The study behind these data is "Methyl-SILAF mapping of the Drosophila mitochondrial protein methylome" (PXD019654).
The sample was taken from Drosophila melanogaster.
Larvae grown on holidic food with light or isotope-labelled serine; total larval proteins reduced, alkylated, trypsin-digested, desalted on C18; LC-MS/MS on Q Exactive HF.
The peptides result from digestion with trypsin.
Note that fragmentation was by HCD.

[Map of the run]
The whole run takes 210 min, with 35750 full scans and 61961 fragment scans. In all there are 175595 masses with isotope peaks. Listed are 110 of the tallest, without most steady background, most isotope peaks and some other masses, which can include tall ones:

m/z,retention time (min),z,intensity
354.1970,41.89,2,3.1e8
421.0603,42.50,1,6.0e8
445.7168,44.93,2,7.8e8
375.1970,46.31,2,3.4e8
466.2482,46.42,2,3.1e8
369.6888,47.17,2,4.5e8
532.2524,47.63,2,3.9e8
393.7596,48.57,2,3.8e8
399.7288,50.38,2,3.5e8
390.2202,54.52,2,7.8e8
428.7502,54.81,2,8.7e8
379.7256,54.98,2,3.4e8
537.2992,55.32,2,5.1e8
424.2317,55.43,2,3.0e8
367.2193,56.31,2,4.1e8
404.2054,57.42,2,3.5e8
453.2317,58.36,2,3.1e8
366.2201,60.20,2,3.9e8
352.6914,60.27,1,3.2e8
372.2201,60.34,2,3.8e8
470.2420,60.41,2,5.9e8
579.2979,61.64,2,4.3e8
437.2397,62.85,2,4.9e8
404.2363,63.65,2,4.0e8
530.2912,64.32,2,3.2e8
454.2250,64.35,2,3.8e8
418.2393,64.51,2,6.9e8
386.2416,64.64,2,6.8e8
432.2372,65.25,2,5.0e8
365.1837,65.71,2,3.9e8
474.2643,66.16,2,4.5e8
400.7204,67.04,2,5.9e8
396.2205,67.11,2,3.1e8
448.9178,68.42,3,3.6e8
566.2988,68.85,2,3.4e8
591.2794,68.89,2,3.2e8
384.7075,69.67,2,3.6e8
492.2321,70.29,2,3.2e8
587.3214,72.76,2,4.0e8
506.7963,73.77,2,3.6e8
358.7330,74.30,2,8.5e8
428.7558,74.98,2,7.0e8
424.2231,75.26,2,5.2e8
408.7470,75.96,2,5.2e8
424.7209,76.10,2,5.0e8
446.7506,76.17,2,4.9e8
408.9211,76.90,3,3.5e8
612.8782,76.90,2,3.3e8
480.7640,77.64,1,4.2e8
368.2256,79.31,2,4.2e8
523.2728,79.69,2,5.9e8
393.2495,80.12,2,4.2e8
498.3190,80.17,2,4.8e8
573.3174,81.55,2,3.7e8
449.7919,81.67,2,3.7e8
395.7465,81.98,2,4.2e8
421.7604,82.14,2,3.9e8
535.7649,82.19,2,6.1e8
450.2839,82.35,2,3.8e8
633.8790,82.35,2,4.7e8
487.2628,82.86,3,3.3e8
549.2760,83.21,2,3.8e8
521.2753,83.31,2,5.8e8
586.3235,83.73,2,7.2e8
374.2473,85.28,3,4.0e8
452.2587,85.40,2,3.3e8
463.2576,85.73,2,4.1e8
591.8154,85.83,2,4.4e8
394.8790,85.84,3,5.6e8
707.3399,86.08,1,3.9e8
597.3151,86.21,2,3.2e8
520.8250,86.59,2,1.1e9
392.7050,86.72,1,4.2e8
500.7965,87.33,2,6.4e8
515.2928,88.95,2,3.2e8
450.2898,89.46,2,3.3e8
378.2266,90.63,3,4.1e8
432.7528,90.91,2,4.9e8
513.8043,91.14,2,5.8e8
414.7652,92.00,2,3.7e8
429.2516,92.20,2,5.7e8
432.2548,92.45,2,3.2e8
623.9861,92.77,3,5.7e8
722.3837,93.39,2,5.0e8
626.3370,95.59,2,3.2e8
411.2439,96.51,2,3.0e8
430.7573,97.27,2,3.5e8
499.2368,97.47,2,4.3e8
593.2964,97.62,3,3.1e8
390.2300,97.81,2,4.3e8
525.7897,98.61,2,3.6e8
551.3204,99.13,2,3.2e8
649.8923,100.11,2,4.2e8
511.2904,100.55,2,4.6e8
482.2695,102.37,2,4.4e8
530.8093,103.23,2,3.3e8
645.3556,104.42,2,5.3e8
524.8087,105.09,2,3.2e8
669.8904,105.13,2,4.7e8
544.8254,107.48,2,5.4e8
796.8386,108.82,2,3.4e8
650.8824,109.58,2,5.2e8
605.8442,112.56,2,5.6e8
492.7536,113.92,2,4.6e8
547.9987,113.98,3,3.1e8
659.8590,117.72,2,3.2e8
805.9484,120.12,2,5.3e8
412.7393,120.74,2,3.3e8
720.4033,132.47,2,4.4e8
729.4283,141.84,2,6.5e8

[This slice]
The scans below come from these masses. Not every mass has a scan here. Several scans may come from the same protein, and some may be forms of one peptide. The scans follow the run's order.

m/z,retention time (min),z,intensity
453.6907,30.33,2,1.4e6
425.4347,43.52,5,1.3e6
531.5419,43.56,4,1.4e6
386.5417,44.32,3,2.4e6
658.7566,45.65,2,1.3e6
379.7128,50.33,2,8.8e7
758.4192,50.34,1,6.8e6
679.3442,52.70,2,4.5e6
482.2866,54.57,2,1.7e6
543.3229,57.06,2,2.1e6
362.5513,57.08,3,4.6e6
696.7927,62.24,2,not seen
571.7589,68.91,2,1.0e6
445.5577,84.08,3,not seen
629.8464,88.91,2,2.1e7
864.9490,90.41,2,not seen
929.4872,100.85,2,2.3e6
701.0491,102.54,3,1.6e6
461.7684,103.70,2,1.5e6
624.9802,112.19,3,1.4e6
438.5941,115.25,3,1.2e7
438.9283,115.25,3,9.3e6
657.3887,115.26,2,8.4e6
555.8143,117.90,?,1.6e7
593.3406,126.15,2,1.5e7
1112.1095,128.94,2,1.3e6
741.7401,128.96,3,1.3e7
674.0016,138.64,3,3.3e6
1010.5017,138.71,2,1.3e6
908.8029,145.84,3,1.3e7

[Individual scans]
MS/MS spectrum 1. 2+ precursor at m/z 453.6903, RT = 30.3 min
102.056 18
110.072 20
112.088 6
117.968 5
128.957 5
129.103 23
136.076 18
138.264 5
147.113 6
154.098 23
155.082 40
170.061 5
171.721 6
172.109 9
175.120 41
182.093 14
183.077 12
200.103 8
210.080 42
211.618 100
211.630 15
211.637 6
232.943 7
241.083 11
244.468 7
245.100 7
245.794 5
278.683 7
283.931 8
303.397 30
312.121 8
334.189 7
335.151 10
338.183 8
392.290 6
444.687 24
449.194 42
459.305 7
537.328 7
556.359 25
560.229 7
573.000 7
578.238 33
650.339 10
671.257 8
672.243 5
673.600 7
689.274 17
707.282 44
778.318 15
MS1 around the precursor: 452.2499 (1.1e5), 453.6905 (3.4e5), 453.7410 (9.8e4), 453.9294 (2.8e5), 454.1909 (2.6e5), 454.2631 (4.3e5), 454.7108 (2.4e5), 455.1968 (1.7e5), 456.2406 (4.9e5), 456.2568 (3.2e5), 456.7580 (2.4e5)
Possible identities: {"QAEENC[+57.0215]R": 0.90}
Explained peaks: y1 +R = 175.120 | y2 +C[+57.0215] = 335.151 | y3 +N = 449.194 | y4 +E = 578.238 | y5 +E = 707.282 | y6 +A = 778.318 | b2 +QA = 200.103 | y4-H2O = 560.229 | y5-H2O = 689.274 | b2-H2O = 182.093 | b2-NH3 = 183.077 | b3-NH3 = 312.121 | a2 = 172.109 | prec-H2O++ = 444.687 | immonium E = 102.056 | immonium R-NH3 = 112.088

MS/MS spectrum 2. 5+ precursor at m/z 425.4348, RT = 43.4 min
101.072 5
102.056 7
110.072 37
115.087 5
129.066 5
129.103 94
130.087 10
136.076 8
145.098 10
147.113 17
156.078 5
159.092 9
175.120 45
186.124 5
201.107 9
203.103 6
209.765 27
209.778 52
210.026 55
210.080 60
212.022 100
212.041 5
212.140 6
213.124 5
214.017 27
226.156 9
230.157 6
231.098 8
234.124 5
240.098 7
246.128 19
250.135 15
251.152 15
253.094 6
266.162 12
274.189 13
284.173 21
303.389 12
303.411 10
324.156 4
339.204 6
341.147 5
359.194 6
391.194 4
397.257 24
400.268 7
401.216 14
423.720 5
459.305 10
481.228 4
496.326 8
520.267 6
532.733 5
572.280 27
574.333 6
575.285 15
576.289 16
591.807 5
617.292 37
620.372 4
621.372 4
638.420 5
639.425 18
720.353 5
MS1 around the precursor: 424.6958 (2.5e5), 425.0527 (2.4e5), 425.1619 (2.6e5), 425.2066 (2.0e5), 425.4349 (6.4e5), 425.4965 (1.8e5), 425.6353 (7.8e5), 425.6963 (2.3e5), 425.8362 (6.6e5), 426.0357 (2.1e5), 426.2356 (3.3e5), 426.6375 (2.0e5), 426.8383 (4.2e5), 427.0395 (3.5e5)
Possible identities: {"KTEPKPERHPPQDSVLHK": 0.90}
Explained peaks: y1 +K = 147.113 | y2 +H = 284.173 | y3 +L = 397.257 | y4 +V = 496.326 | b3 +KTE = 359.194 | y1-H2O = 129.103 | y1-NH3 = 130.087 | y2-H2O = 266.162 | b2-H2O = 212.140 | b2-NH3 = 213.124 | immonium Q = 101.072 | immonium E = 102.056 | immonium H = 110.072

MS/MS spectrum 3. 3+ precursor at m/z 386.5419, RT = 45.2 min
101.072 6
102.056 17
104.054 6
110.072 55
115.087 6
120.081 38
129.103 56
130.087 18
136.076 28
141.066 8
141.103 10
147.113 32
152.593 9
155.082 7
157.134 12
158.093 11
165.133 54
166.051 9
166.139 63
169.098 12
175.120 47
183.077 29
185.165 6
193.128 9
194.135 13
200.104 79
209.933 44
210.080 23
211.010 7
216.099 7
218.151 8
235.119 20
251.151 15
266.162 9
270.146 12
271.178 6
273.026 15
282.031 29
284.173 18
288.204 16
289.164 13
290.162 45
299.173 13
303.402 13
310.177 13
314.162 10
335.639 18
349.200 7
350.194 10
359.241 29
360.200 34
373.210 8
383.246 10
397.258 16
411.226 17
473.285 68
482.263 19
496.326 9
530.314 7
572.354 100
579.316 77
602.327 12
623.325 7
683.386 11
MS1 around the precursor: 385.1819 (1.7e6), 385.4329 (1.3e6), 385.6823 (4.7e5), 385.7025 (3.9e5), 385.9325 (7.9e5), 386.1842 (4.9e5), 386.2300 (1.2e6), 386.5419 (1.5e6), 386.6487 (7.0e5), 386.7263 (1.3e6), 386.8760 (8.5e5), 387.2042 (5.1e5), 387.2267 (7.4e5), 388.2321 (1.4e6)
Compared with scan 2, this peptide measures about 965.53 Da lighter. Shared peaks include scan 2's y1, y2, y3 and y4.
Possible identities: {"HPPQDSVLHK": 0.90}
Explained peaks: y1 +K = 147.113 | y2 +H = 284.173 | y3 +L = 397.258 | y4 +V = 496.326 | b2 +HP = 235.119 | y1-H2O = 129.103 | y1-NH3 = 130.087 | y2-H2O = 266.162 | b3-H2O = 314.162 | immonium Q = 101.072 | immonium H = 110.072

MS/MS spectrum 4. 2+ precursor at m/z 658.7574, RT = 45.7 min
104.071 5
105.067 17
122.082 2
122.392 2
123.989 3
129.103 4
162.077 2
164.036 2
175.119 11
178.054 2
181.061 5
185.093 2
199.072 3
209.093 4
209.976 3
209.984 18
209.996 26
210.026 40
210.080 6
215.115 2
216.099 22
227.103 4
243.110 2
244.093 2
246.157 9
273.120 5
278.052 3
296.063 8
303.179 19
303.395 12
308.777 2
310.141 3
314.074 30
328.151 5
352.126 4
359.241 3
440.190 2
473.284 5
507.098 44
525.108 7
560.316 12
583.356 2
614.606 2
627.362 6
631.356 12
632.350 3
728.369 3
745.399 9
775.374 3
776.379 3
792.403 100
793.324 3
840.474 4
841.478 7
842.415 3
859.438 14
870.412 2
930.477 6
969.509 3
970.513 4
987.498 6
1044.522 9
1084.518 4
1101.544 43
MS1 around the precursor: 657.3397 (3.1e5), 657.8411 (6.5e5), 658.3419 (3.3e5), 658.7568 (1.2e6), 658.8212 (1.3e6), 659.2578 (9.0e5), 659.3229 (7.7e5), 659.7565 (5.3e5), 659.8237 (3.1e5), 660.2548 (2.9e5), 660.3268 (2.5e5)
Possible identities: unassigned
A peptide near this m/z would explain some peaks: SQGGGANNASNLAR (2+, m/z 658.82): y1 = 175.119 | b2 = 216.099 | y2 = 246.157 | b3 = 273.120 | y3 = 359.241 | y4 = 473.284 | y5 = 560.316 | y6 = 631.356 | y7 = 745.399 | y8 = 859.438 | y9 = 930.477 | y10 = 987.498 | y11 = 1044.522 | y12 = 1101.544

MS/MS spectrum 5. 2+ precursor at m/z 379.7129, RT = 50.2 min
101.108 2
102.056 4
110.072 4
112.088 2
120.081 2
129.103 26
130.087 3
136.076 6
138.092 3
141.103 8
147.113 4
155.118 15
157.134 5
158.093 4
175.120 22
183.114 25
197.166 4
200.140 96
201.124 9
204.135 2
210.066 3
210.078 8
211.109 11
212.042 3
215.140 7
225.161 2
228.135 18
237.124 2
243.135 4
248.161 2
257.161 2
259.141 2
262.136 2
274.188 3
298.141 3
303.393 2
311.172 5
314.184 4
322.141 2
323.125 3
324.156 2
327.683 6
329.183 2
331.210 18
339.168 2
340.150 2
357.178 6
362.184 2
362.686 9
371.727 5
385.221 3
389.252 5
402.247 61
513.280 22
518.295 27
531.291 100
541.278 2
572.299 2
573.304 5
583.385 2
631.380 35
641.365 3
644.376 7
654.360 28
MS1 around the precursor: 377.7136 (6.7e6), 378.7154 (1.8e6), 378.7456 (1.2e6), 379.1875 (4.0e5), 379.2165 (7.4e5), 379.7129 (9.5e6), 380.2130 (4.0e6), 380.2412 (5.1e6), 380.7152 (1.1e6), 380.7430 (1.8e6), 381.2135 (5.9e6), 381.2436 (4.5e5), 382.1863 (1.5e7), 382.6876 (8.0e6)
Possible identities: {"NLEAGVR": 0.99}
Explained peaks: y1 +R = 175.120 | y2 +V = 274.188 | y3 +G = 331.210 | y4 +A = 402.247 | y5 +E = 531.291 | y6 +L = 644.376 | b2 +NL = 228.135 | b3 +E = 357.178 | y1-NH3 = 158.093 | y2-NH3 = 257.161 | y3-NH3 = 314.184 | y4-NH3 = 385.221 | y5-H2O = 513.280 | b2-NH3 = 211.109 | b3-H2O = 339.168 | b3-NH3 = 340.150 | a2 = 200.140 | a3 = 329.183 | internal LE-CO = 215.140 | internal LE = 243.135 | immonium E = 102.056 | immonium R-NH3 = 112.088

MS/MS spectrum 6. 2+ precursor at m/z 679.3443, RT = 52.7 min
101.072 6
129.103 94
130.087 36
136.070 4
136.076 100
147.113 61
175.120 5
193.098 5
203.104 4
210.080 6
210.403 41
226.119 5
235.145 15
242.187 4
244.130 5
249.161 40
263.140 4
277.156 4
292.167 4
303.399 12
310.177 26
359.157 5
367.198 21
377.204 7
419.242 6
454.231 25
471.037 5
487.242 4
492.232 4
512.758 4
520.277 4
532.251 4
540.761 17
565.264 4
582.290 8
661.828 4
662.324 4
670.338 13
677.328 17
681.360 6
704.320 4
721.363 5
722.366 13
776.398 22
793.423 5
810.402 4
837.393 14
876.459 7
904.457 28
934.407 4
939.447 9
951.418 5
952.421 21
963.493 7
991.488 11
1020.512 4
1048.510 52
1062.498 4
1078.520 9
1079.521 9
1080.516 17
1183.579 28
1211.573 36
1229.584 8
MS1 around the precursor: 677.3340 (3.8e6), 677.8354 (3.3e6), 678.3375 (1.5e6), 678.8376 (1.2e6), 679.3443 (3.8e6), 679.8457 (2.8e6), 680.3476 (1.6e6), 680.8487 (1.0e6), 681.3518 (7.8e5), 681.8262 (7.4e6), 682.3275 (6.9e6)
Possible identities: {"YVREEVQSGYK": 0.99}
Explained peaks: y1 +K = 147.113 | y2 +Y = 310.177 | y3 +G = 367.198 | y4 +S = 454.231 | y5 +Q = 582.290 | y6 +V = 681.360 | y7 +E = 810.402 | y8 +E = 939.447 | b2 +YV = 263.140 | b3 +R = 419.242 | b5 +EE = 677.328 | b6 +V = 776.398 | b7 +Q = 904.457 | b8 +S = 991.488 | b9 +G = 1048.510 | b10 +Y = 1211.573 | y1-H2O = 129.103 | y1-NH3 = 130.087 | y2-H2O = 292.167 | y5-NH3 = 565.264 | y9-NH3 = 1078.520 | b8-H2O++ = 487.242 | a2 = 235.145 | a7 = 876.459 | a8 = 963.493 | a9 = 1020.512 | a10 = 1183.579 | prec-H2O++ = 670.338 | immonium Q = 101.072 | immonium Y = 136.076 | y9-NH3 isotope = 1079.521

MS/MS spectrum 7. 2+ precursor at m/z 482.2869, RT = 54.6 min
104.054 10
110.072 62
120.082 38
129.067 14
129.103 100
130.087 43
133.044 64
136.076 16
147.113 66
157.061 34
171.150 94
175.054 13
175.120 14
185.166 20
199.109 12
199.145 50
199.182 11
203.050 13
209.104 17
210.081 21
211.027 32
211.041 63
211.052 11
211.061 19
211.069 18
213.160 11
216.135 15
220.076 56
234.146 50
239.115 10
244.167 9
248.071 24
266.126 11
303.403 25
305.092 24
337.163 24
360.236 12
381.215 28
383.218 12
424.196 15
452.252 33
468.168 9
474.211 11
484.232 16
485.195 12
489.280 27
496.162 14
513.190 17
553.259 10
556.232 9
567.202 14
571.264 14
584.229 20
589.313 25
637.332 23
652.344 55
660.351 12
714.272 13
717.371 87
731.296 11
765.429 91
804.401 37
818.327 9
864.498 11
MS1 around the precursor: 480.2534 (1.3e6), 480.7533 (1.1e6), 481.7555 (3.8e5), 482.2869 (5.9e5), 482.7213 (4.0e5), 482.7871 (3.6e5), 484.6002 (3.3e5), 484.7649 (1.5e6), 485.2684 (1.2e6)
Possible identities: {"VVLYEGRK": 0.99}
Explained peaks: y1 +K = 147.113 | y3 +GR = 360.236 | y4 +E = 489.280 | y5 +Y = 652.344 | y6 +L = 765.429 | y6++ = 383.218 | y7 +V = 864.498 | b2 +VV = 199.145 | y1-H2O = 129.103 | y1-NH3 = 130.087 | a2 = 171.150 | immonium Y = 136.076

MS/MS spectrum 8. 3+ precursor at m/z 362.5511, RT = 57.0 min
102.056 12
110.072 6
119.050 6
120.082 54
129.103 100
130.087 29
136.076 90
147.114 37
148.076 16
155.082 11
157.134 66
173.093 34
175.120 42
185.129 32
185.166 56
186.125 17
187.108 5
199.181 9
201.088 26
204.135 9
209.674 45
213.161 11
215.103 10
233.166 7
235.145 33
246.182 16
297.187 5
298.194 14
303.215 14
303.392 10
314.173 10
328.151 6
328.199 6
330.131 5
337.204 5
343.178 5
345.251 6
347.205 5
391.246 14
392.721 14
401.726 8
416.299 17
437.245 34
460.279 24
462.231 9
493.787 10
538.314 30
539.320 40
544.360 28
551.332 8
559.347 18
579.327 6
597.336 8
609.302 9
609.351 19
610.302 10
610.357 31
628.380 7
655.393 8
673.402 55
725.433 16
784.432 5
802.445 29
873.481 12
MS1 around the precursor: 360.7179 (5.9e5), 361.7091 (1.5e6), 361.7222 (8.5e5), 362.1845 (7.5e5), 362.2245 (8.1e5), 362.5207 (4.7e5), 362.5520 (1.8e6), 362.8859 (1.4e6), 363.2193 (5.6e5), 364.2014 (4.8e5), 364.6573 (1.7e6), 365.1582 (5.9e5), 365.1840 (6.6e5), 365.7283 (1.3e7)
Possible identities: {"VLAEEQLKR": 0.99}
Explained peaks: y1 +R = 175.120 | y2 +K = 303.215 | y3 +L = 416.299 | y4 +Q = 544.360 | y5 +E = 673.402 | y5++ = 337.204 | y6 +E = 802.445 | y6++ = 401.726 | y7 +A = 873.481 | y7++ = 437.245 | y8++ +L = 493.787 | b2 +VL = 213.161 | y5-H2O = 655.393 | y5-H2O++ = 328.199 | y6-H2O = 784.432 | y6-H2O++ = 392.721 | a2 = 185.166 | internal LAE = 314.173 | internal AEE = 330.131 | immonium E = 102.056

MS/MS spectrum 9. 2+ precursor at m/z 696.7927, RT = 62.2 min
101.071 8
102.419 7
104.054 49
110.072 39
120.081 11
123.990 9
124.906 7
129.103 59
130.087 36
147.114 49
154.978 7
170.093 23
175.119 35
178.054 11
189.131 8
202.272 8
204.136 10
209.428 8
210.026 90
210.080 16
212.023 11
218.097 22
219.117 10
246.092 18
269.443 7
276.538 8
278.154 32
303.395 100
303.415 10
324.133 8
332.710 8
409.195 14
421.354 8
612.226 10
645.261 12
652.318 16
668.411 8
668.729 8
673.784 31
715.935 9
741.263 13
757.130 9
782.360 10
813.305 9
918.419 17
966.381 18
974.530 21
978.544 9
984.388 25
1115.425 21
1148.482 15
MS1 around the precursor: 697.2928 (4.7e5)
Possible identities: {"NMNDHEATAMMK": 0.99}
Explained peaks: y1 +K = 147.114 | y2 +M = 278.154 | y3 +M = 409.195 | y6 +ATA = 652.318 | y8 +HE = 918.419 | b2 +NM = 246.092 | b5 +NDH = 612.226 | b6 +E = 741.263 | b9 +ATA = 984.388 | b10 +M = 1115.425 | y1-H2O = 129.103 | y1-NH3 = 130.087 | b9-H2O = 966.381 | a2 = 218.097 | immonium M = 104.054 | immonium H = 110.072

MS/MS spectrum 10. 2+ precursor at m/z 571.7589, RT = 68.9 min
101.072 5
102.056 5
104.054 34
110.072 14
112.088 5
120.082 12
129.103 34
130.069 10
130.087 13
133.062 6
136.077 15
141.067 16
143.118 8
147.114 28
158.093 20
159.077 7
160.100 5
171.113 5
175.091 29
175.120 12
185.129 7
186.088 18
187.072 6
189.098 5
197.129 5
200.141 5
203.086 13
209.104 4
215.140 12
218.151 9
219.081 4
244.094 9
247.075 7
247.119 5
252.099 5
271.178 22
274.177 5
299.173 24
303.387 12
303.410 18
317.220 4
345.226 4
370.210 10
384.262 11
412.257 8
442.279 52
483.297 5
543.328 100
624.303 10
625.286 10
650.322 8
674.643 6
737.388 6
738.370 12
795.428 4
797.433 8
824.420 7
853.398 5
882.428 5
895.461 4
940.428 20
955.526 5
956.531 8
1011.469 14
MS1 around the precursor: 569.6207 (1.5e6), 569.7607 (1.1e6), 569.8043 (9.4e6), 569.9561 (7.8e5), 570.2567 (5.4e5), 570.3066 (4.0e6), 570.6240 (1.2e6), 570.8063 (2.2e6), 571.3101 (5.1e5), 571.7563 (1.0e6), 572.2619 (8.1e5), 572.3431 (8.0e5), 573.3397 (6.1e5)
Possible identities: {"MASDLYDEAK": 0.99}
Explained peaks: y1 +K = 147.114 | y2 +A = 218.151 | y5 +YDE = 625.286 | y6 +L = 738.370 | y7 +D = 853.398 | y8 +S = 940.428 | y9 +A = 1011.469 | b2 +MA = 203.086 | y1-H2O = 129.103 | y1-NH3 = 130.087 | y2-H2O = 200.141 | a2 = 175.091 | immonium E = 102.056 | immonium M = 104.054 | immonium Y = 136.077

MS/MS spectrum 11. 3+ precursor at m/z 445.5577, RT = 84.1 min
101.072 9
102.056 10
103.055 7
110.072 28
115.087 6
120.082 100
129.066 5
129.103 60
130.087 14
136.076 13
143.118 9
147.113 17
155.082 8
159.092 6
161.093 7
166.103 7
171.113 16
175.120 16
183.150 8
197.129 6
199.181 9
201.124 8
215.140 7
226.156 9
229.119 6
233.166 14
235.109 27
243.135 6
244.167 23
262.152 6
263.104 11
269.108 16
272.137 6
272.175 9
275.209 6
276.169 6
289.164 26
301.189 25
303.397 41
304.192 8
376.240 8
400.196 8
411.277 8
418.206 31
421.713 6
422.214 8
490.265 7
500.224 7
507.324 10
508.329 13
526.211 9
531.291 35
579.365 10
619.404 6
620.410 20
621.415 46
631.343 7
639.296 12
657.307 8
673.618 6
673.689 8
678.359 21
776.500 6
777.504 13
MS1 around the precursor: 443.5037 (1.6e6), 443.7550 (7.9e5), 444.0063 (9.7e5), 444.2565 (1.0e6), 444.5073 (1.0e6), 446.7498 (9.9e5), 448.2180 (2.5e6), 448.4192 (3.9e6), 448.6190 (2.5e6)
Possible identities: {"MHTSSLFLENR": 0.99}
Explained peaks: y1 +R = 175.120 | y2 +N = 289.164 | y3 +E = 418.206 | y4 +L = 531.291 | y5 +F = 678.359 | b2 +MH = 269.108 | b6 = 657.307 | y2-NH3 = 272.137 | y3-H2O = 400.196 | b5-H2O = 526.211 | b6-H2O = 639.296 | immonium E = 102.056 | immonium H = 110.072 | immonium F = 120.082

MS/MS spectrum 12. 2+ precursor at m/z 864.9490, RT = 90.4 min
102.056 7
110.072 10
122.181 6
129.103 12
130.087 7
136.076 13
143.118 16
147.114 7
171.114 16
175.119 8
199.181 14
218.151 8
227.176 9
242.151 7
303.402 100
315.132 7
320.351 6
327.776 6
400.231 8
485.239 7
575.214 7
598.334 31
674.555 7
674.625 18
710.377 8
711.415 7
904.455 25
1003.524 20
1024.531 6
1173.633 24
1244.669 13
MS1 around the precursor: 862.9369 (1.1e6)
Possible identities: {"AVADQAGIVGHYVETAK": 0.90}
Explained peaks: y1 +K = 147.114 | y2 +A = 218.151 | y6 = 710.377 | y8 +GH = 904.455 | y9 +V = 1003.524 | y11 +GI = 1173.633 | y12 +A = 1244.669 | b2 +AV = 171.114 | b3 +A = 242.151 | b5 +DQ = 485.239 | y1-H2O = 129.103 | y1-NH3 = 130.087 | a2 = 143.118 | internal ADQ = 315.132 | immonium E = 102.056 | immonium H = 110.072 | immonium Y = 136.076

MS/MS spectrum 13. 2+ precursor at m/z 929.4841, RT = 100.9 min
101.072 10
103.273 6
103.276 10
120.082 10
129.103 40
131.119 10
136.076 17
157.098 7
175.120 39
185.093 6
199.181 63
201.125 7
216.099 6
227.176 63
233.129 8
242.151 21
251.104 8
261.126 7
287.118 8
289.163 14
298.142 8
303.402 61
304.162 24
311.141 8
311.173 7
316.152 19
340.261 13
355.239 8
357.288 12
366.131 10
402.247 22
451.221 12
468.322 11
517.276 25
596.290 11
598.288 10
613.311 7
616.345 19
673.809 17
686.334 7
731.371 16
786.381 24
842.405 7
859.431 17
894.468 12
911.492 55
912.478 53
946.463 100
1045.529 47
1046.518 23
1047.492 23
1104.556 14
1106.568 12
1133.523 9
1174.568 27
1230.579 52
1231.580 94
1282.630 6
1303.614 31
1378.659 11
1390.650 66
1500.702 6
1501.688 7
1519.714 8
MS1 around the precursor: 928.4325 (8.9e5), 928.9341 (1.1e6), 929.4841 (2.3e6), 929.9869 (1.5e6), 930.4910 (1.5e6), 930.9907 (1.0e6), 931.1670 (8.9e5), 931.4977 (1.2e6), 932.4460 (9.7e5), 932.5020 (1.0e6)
Possible identities: {"LILQSEEVSQDVDLNR": 0.99}
Explained peaks: y1 +R = 175.120 | y2 +N = 289.163 | y3 +L = 402.247 | y4 +D = 517.276 | y5 +V = 616.345 | y6 +D = 731.371 | y7 +Q = 859.431 | y8 +S = 946.463 | y9 +V = 1045.529 | y10 +E = 1174.568 | y11 +E = 1303.614 | y12 +S = 1390.650 | b2 +LI = 227.176 | b3 +L = 340.261 | b4 +Q = 468.322 | y7-NH3 = 842.405 | y13-H2O = 1500.702 | y13-NH3 = 1501.688 | a2 = 199.181 | internal QS = 216.099 | internal LQ = 242.151 | internal ILQ = 355.239 | immonium Q = 101.072
Likely also present: LSDYFPSPYPNEEAAR (2+, m/z 928.43): b2 = 201.125 | b3 = 316.152 | y7 = 786.381 | y10 = 1133.523 | y11 = 1230.579

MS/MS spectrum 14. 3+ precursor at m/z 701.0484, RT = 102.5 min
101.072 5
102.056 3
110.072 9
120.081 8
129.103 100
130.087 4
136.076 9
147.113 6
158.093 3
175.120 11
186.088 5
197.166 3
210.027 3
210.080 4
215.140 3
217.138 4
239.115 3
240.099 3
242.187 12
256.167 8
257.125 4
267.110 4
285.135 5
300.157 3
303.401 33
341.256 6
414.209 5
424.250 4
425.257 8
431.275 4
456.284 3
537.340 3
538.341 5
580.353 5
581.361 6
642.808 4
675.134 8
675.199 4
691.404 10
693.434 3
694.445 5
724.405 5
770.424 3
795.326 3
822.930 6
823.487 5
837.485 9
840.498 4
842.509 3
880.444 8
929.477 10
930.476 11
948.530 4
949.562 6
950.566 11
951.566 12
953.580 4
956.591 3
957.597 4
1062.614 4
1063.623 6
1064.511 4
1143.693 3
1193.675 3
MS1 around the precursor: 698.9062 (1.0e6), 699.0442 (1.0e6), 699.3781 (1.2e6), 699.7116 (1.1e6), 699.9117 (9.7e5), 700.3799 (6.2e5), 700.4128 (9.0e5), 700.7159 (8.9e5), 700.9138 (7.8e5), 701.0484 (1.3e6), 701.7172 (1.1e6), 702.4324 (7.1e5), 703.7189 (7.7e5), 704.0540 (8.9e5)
Possible identities: unassigned

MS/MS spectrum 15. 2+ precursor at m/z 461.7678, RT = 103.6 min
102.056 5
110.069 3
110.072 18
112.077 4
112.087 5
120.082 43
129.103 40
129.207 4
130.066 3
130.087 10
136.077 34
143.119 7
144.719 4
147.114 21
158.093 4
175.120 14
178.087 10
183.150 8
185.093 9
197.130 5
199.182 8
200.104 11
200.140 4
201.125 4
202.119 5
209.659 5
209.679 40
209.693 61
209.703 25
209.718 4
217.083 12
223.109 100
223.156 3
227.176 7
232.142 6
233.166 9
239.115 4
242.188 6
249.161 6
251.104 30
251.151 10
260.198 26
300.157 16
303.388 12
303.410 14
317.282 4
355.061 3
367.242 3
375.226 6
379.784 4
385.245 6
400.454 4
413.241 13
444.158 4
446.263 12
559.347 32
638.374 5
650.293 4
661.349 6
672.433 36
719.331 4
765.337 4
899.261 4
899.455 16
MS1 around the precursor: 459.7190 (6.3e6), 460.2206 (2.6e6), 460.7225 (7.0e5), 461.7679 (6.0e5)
Possible identities: {"SYLIDLAK": 0.75, "none of these": 0.25}
Explained peaks: y1 +K = 147.114 | y4 +DLA = 446.263 | y5 +I = 559.347 | y6 +L = 672.433 | b2 +SY = 251.104 | y1-H2O = 129.103 | y1-NH3 = 130.087 | y2-H2O = 200.140 | y2-NH3 = 201.125 | a2 = 223.109 | internal DLA = 300.157 | internal IDLA = 413.241 | immonium Y = 136.077

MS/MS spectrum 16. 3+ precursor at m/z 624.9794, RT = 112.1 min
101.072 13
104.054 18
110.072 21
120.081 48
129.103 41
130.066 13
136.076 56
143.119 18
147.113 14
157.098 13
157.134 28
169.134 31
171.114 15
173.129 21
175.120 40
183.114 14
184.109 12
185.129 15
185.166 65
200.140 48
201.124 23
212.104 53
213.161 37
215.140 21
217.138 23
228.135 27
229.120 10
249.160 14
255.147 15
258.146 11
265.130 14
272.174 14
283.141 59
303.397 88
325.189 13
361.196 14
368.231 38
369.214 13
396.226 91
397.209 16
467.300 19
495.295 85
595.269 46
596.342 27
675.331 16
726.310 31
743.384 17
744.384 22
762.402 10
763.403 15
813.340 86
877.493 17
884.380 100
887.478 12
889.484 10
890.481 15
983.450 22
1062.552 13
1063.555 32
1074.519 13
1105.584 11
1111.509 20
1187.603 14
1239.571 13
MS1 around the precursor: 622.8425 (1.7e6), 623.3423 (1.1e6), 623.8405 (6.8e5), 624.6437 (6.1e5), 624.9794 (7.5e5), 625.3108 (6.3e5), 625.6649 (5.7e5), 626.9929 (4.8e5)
Possible identities: {"VLYSGIGAGAVASMC[+57.0215]YPR with an M+1 precursor": 0.99}
Explained peaks: y1 +R = 175.120 | y2 +P = 272.174 | y4 +C[+57.0215]Y = 595.269 | y5 +M = 726.310 | y6 +S = 813.340 | y7 +A = 884.380 | y8 +V = 983.450 | y10 +GA = 1111.509 | y12 +GA = 1239.571 | b2 +VL = 213.161 | b10 = 889.484 | y2-NH3 = 255.147 | a2 = 185.166 | internal GIG = 228.135 | internal SGI = 258.146 | immonium M = 104.054 | immonium Y = 136.076 | b10 isotope = 890.481

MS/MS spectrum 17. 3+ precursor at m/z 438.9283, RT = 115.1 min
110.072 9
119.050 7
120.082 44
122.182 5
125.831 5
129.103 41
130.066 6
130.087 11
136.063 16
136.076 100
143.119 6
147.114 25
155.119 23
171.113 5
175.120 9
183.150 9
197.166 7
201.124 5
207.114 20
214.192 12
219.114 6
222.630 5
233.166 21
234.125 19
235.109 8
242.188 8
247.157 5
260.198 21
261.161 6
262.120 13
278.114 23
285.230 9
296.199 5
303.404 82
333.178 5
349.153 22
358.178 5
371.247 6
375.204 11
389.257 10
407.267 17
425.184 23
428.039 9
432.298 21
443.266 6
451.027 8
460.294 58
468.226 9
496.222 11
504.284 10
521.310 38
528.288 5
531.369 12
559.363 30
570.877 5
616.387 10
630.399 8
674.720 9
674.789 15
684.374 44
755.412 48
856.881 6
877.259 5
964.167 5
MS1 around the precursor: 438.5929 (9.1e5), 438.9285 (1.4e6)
Possible identities: {"KIFAVAYNFIK with an M+1 precursor": 0.99}
Explained peaks: y1 +K = 147.114 | y2 +I = 260.198 | y3 +F = 407.267 | y4 +N = 521.310 | y4++ = 261.161 | y5 +Y = 684.374 | y6 +A = 755.412 | b2 +KI = 242.188 | b3 +F = 389.257 | b4 +A = 460.294 | b5 +V = 559.363 | b6 +A = 630.399 | y1-H2O = 129.103 | y1-NH3 = 130.087 | y4-NH3 = 504.284 | y9-NH3++ = 528.288 | b3-H2O = 371.247 | b4-NH3 = 443.266 | a2 = 214.192 | a4 = 432.298 | a5 = 531.369 | internal AV-CO = 143.119 | internal AV = 171.113 | internal AY-CO = 207.114 | internal FA = 219.114 | internal NF-CO = 234.125 | internal AY = 235.109 | internal NF = 262.120 | internal YN = 278.114 | internal AYN = 349.153 | internal NFI = 375.204 | internal YNF = 425.184 | internal AYNF = 496.222 | immonium F = 120.082 | immonium Y = 136.076

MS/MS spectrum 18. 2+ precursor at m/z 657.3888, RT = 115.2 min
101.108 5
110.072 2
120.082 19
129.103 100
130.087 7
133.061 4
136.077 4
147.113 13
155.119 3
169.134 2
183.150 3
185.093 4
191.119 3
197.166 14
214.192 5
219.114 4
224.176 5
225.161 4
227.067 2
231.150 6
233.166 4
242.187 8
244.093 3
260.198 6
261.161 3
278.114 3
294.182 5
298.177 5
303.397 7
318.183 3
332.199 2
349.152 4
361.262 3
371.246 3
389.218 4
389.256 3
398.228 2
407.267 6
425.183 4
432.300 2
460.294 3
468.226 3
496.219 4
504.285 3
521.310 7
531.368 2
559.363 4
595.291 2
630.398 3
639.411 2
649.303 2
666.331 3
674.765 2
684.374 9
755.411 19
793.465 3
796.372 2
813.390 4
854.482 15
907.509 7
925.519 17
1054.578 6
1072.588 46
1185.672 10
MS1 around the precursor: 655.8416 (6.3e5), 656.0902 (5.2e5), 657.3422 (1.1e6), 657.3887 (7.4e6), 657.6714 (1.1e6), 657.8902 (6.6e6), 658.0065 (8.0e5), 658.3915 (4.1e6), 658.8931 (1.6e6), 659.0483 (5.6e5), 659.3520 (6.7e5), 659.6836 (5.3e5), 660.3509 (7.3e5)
Possible identities: {"KIFAVAYNFIK": 0.99}
Explained peaks: y1 +K = 147.113 | y2 +I = 260.198 | y3 +F = 407.267 | y4 +N = 521.310 | y5 +Y = 684.374 | y6 +A = 755.411 | y7 +V = 854.482 | y8 +A = 925.519 | y9 +F = 1072.588 | y10 +I = 1185.672 | b2 +KI = 242.187 | b3 +F = 389.256 | b4 +A = 460.294 | b5 +V = 559.363 | b6 +A = 630.398 | b7 +Y = 793.465 | b8 +N = 907.509 | b9 +F = 1054.578 | y1-H2O = 129.103 | y1-NH3 = 130.087 | y4-NH3 = 504.285 | b2-H2O = 224.176 | b2-NH3 = 225.161 | b3-H2O = 371.246 | a1 = 101.108 | a2 = 214.192 | a3 = 361.262 | a4 = 432.300 | a5 = 531.368 | internal FA-CO = 191.119 | internal FA = 219.114 | internal IF-CO = 233.166 | internal IF = 261.161 | internal YN = 278.114 | internal FAV = 318.183 | internal IFA = 332.199 | internal AYN = 349.152 | internal FAVA = 389.218 | internal YNF = 425.183 | internal AYNF = 496.219 | immonium F = 120.082 | immonium Y = 136.077

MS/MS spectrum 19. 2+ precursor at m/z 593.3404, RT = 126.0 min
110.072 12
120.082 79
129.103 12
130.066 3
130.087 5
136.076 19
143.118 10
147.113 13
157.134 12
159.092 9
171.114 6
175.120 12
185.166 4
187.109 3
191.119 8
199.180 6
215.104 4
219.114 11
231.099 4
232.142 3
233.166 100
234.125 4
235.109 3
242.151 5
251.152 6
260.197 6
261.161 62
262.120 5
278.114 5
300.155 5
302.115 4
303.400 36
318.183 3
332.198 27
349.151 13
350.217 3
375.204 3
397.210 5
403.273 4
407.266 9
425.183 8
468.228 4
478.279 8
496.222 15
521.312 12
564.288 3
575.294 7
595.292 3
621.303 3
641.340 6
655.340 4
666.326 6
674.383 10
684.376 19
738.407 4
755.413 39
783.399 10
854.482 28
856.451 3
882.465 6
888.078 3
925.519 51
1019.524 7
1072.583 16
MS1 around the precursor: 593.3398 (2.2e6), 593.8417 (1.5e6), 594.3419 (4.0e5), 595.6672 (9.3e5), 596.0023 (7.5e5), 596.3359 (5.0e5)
Relative to scan 18, this peptide measures about 128.10 Da lighter. Shared peaks include that scan's y2, y3, y4, y5, y6, y7, y8 and y9. Shifted by that mass: scan 18's b3 to 261.161 (b2 here), b4 to 332.198 (b3 here).
Possible identities: {"IFAVAYNFIK": 0.99}
Explained peaks: y1 +K = 147.113 | y2 +I = 260.197 | y3 +F = 407.266 | y4 +N = 521.312 | y5 +Y = 684.376 | y6 +A = 755.413 | y7 +V = 854.482 | y8 +A = 925.519 | y9 +F = 1072.583 | b2 +IF = 261.161 | b3 +A = 332.198 | y1-H2O = 129.103 | y1-NH3 = 130.087 | a2 = 233.166 | internal AV-CO = 143.118 | internal AV = 171.114 | internal FA-CO = 191.119 | internal FA = 219.114 | internal NF-CO = 234.125 | internal AY = 235.109 | internal AVA = 242.151 | internal NF = 262.120 | internal YN = 278.114 | internal FAV = 318.183 | internal AYN = 349.151 | internal NFI = 375.204 | internal YNF = 425.183 | internal AYNF = 496.222 | immonium F = 120.082 | immonium Y = 136.076

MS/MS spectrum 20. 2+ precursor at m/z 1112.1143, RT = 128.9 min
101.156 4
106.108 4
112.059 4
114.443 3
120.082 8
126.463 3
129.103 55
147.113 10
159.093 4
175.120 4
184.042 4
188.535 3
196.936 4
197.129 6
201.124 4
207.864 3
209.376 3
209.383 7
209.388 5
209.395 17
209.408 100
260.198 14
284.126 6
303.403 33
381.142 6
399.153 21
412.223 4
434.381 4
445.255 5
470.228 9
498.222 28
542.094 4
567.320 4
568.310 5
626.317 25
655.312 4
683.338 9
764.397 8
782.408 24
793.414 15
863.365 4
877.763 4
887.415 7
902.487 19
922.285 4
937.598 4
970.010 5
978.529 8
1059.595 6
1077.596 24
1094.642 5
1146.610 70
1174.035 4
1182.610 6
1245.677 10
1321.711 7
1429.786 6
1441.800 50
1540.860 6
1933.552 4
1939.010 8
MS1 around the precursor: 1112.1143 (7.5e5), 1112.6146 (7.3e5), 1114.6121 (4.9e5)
Possible identities: {"GVKPGEDVPVVPFPTSLEDLK": 0.90}
Explained peaks: y1 +K = 147.113 | y2 +L = 260.198 | y8 = 902.487 | y10 +PF = 1146.610 | y11 +V = 1245.677 | y13 +PV = 1441.800 | y14 +V = 1540.860 | y18 = 1939.010 | y18++ = 970.010 | b6 = 568.310 | b7 +D = 683.338 | b8 +V = 782.408 | b10 +PV = 978.529 | b11 +V = 1077.596 | b13 +PF = 1321.711 | b8-H2O = 764.397 | b11-H2O = 1059.595 | a2 = 129.103 | internal VP = 197.129 | internal SL = 201.124 | internal PGE = 284.126 | internal PGED = 399.153 | internal KPGE = 412.223 | internal PGEDV = 498.222 | immonium F = 120.082

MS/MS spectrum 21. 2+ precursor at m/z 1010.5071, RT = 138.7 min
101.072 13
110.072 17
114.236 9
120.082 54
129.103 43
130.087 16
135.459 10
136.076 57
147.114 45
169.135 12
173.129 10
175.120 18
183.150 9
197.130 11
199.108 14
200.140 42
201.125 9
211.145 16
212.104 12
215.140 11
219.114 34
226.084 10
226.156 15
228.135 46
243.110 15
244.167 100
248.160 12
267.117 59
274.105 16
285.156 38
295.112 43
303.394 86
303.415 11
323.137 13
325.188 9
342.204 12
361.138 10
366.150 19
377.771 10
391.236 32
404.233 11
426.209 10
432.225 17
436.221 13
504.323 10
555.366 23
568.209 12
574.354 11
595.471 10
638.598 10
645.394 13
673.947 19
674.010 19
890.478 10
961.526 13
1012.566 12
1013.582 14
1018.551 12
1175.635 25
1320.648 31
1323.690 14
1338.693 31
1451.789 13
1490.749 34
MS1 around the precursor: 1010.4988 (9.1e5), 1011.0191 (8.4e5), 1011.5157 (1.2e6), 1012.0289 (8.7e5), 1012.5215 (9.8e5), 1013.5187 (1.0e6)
Possible identities: {"YMASDLYDEAKDLIFPK with an M+1 precursor": 0.90}
Explained peaks: y1 +K = 147.114 | y2 +P = 244.167 | y3 +F = 391.236 | y4 +I = 504.323 | y10 = 1175.635 | y11 +Y = 1338.693 | y12 +L = 1451.789 | b2 +YM = 295.112 | b3 +A = 366.150 | b5 +SD = 568.209 | y1-H2O = 129.103 | y1-NH3 = 130.087 | y2-H2O = 226.156 | a2 = 267.117 | internal ASD = 274.105 | internal DLI = 342.204 | immonium F = 120.082 | immonium Y = 136.076

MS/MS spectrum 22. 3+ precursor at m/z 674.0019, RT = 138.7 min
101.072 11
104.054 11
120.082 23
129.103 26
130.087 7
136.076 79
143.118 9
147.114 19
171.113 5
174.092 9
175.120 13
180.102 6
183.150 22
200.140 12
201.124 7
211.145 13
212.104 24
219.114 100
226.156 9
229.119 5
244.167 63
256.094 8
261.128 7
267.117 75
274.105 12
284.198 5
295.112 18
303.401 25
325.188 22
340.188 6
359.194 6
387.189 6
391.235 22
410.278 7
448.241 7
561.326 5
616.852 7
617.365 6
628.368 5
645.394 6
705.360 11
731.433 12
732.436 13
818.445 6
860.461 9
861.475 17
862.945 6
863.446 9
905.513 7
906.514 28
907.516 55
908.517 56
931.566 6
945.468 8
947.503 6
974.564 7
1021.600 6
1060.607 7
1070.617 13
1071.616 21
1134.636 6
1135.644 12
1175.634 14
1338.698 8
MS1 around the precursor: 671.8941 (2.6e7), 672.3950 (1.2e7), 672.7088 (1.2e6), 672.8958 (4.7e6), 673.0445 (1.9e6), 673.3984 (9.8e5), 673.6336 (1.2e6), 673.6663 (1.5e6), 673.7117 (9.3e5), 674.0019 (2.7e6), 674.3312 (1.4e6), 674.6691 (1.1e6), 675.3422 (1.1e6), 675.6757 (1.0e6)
Possible identities: {"YMASDLYDEAKDLIFPK with an M+1 precursor": 0.99}
Explained peaks: y1 +K = 147.114 | y2 +P = 244.167 | y3 +F = 391.235 | y6 +DLI = 732.436 | y8 +AK = 931.566 | y9 +E = 1060.607 | y10 +D = 1175.634 | y11 +Y = 1338.698 | y15++ = 862.945 | b2 +YM = 295.112 | y1-H2O = 129.103 | y1-NH3 = 130.087 | y2-H2O = 226.156 | a2 = 267.117 | internal ASD-H2O = 256.094 | internal ASD = 274.105 | internal ASDL = 387.189 | immonium M = 104.054 | immonium F = 120.082 | immonium Y = 136.076 | y15++ isotope = 863.446

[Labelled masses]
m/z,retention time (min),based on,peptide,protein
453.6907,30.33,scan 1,QAEENC[+57.0215]R,Mic26-27
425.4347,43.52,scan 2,KTEPKPERHPPQDSVLHK,Mic26-27
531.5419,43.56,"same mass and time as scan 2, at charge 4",KTEPKPERHPPQDSVLHK,Mic26-27
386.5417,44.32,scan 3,HPPQDSVLHK,Mic26-27
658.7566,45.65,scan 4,unassigned,-
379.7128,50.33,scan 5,NLEAGVR,Mic26-27
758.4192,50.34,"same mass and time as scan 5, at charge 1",NLEAGVR,Mic26-27
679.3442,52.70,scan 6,YVREEVQSGYK,Mic26-27
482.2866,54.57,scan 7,VVLYEGRK,Mic26-27
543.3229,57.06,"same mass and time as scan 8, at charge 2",VLAEEQLKR,nmd
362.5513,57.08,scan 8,VLAEEQLKR,nmd
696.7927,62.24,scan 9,NMNDHEATAMMK,nmd
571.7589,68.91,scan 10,MASDLYDEAK,Mic26-27
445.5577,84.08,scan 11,MHTSSLFLENR,nmd
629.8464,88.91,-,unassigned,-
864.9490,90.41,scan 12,AVADQAGIVGHYVETAK,Mic26-27
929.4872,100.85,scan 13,LILQSEEVSQDVDLNR,nmd
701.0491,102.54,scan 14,unassigned,-
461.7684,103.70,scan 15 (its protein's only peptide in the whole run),SYLIDLAK (uncertain),"raw, if the peptide is right (rests on one peptide)"
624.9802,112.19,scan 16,VLYSGIGAGAVASMC[+57.0215]YPR with an M+1 precursor,Mic26-27
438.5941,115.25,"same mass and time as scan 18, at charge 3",KIFAVAYNFIK,Mic26-27
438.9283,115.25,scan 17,KIFAVAYNFIK with an M+1 precursor,Mic26-27
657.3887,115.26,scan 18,KIFAVAYNFIK,Mic26-27
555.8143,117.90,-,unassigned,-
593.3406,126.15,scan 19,IFAVAYNFIK,Mic26-27
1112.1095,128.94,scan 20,GVKPGEDVPVVPFPTSLEDLK,Mic26-27
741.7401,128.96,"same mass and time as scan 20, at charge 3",GVKPGEDVPVVPFPTSLEDLK,Mic26-27
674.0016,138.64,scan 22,YMASDLYDEAKDLIFPK with an M+1 precursor,Mic26-27
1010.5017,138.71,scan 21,YMASDLYDEAKDLIFPK with an M+1 precursor,Mic26-27
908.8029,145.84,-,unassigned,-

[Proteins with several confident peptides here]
- Scans 1, 2, 3, 5, 6, 7, 10, 12, 16, 17, 18, 19, 20, 21 and 22: 13 peptides of MICOS complex subunit (Mic26-27, Q9VEY5). These scans cover residues 49-101 and 144-224 of its 226 residues.
- Scans 8, 9, 11 and 13: 4 peptides of GH08677p (nmd, Q9VL02). These scans cover residues 53-61, 208-219, 277-292 and 355-365 of its 369 residues.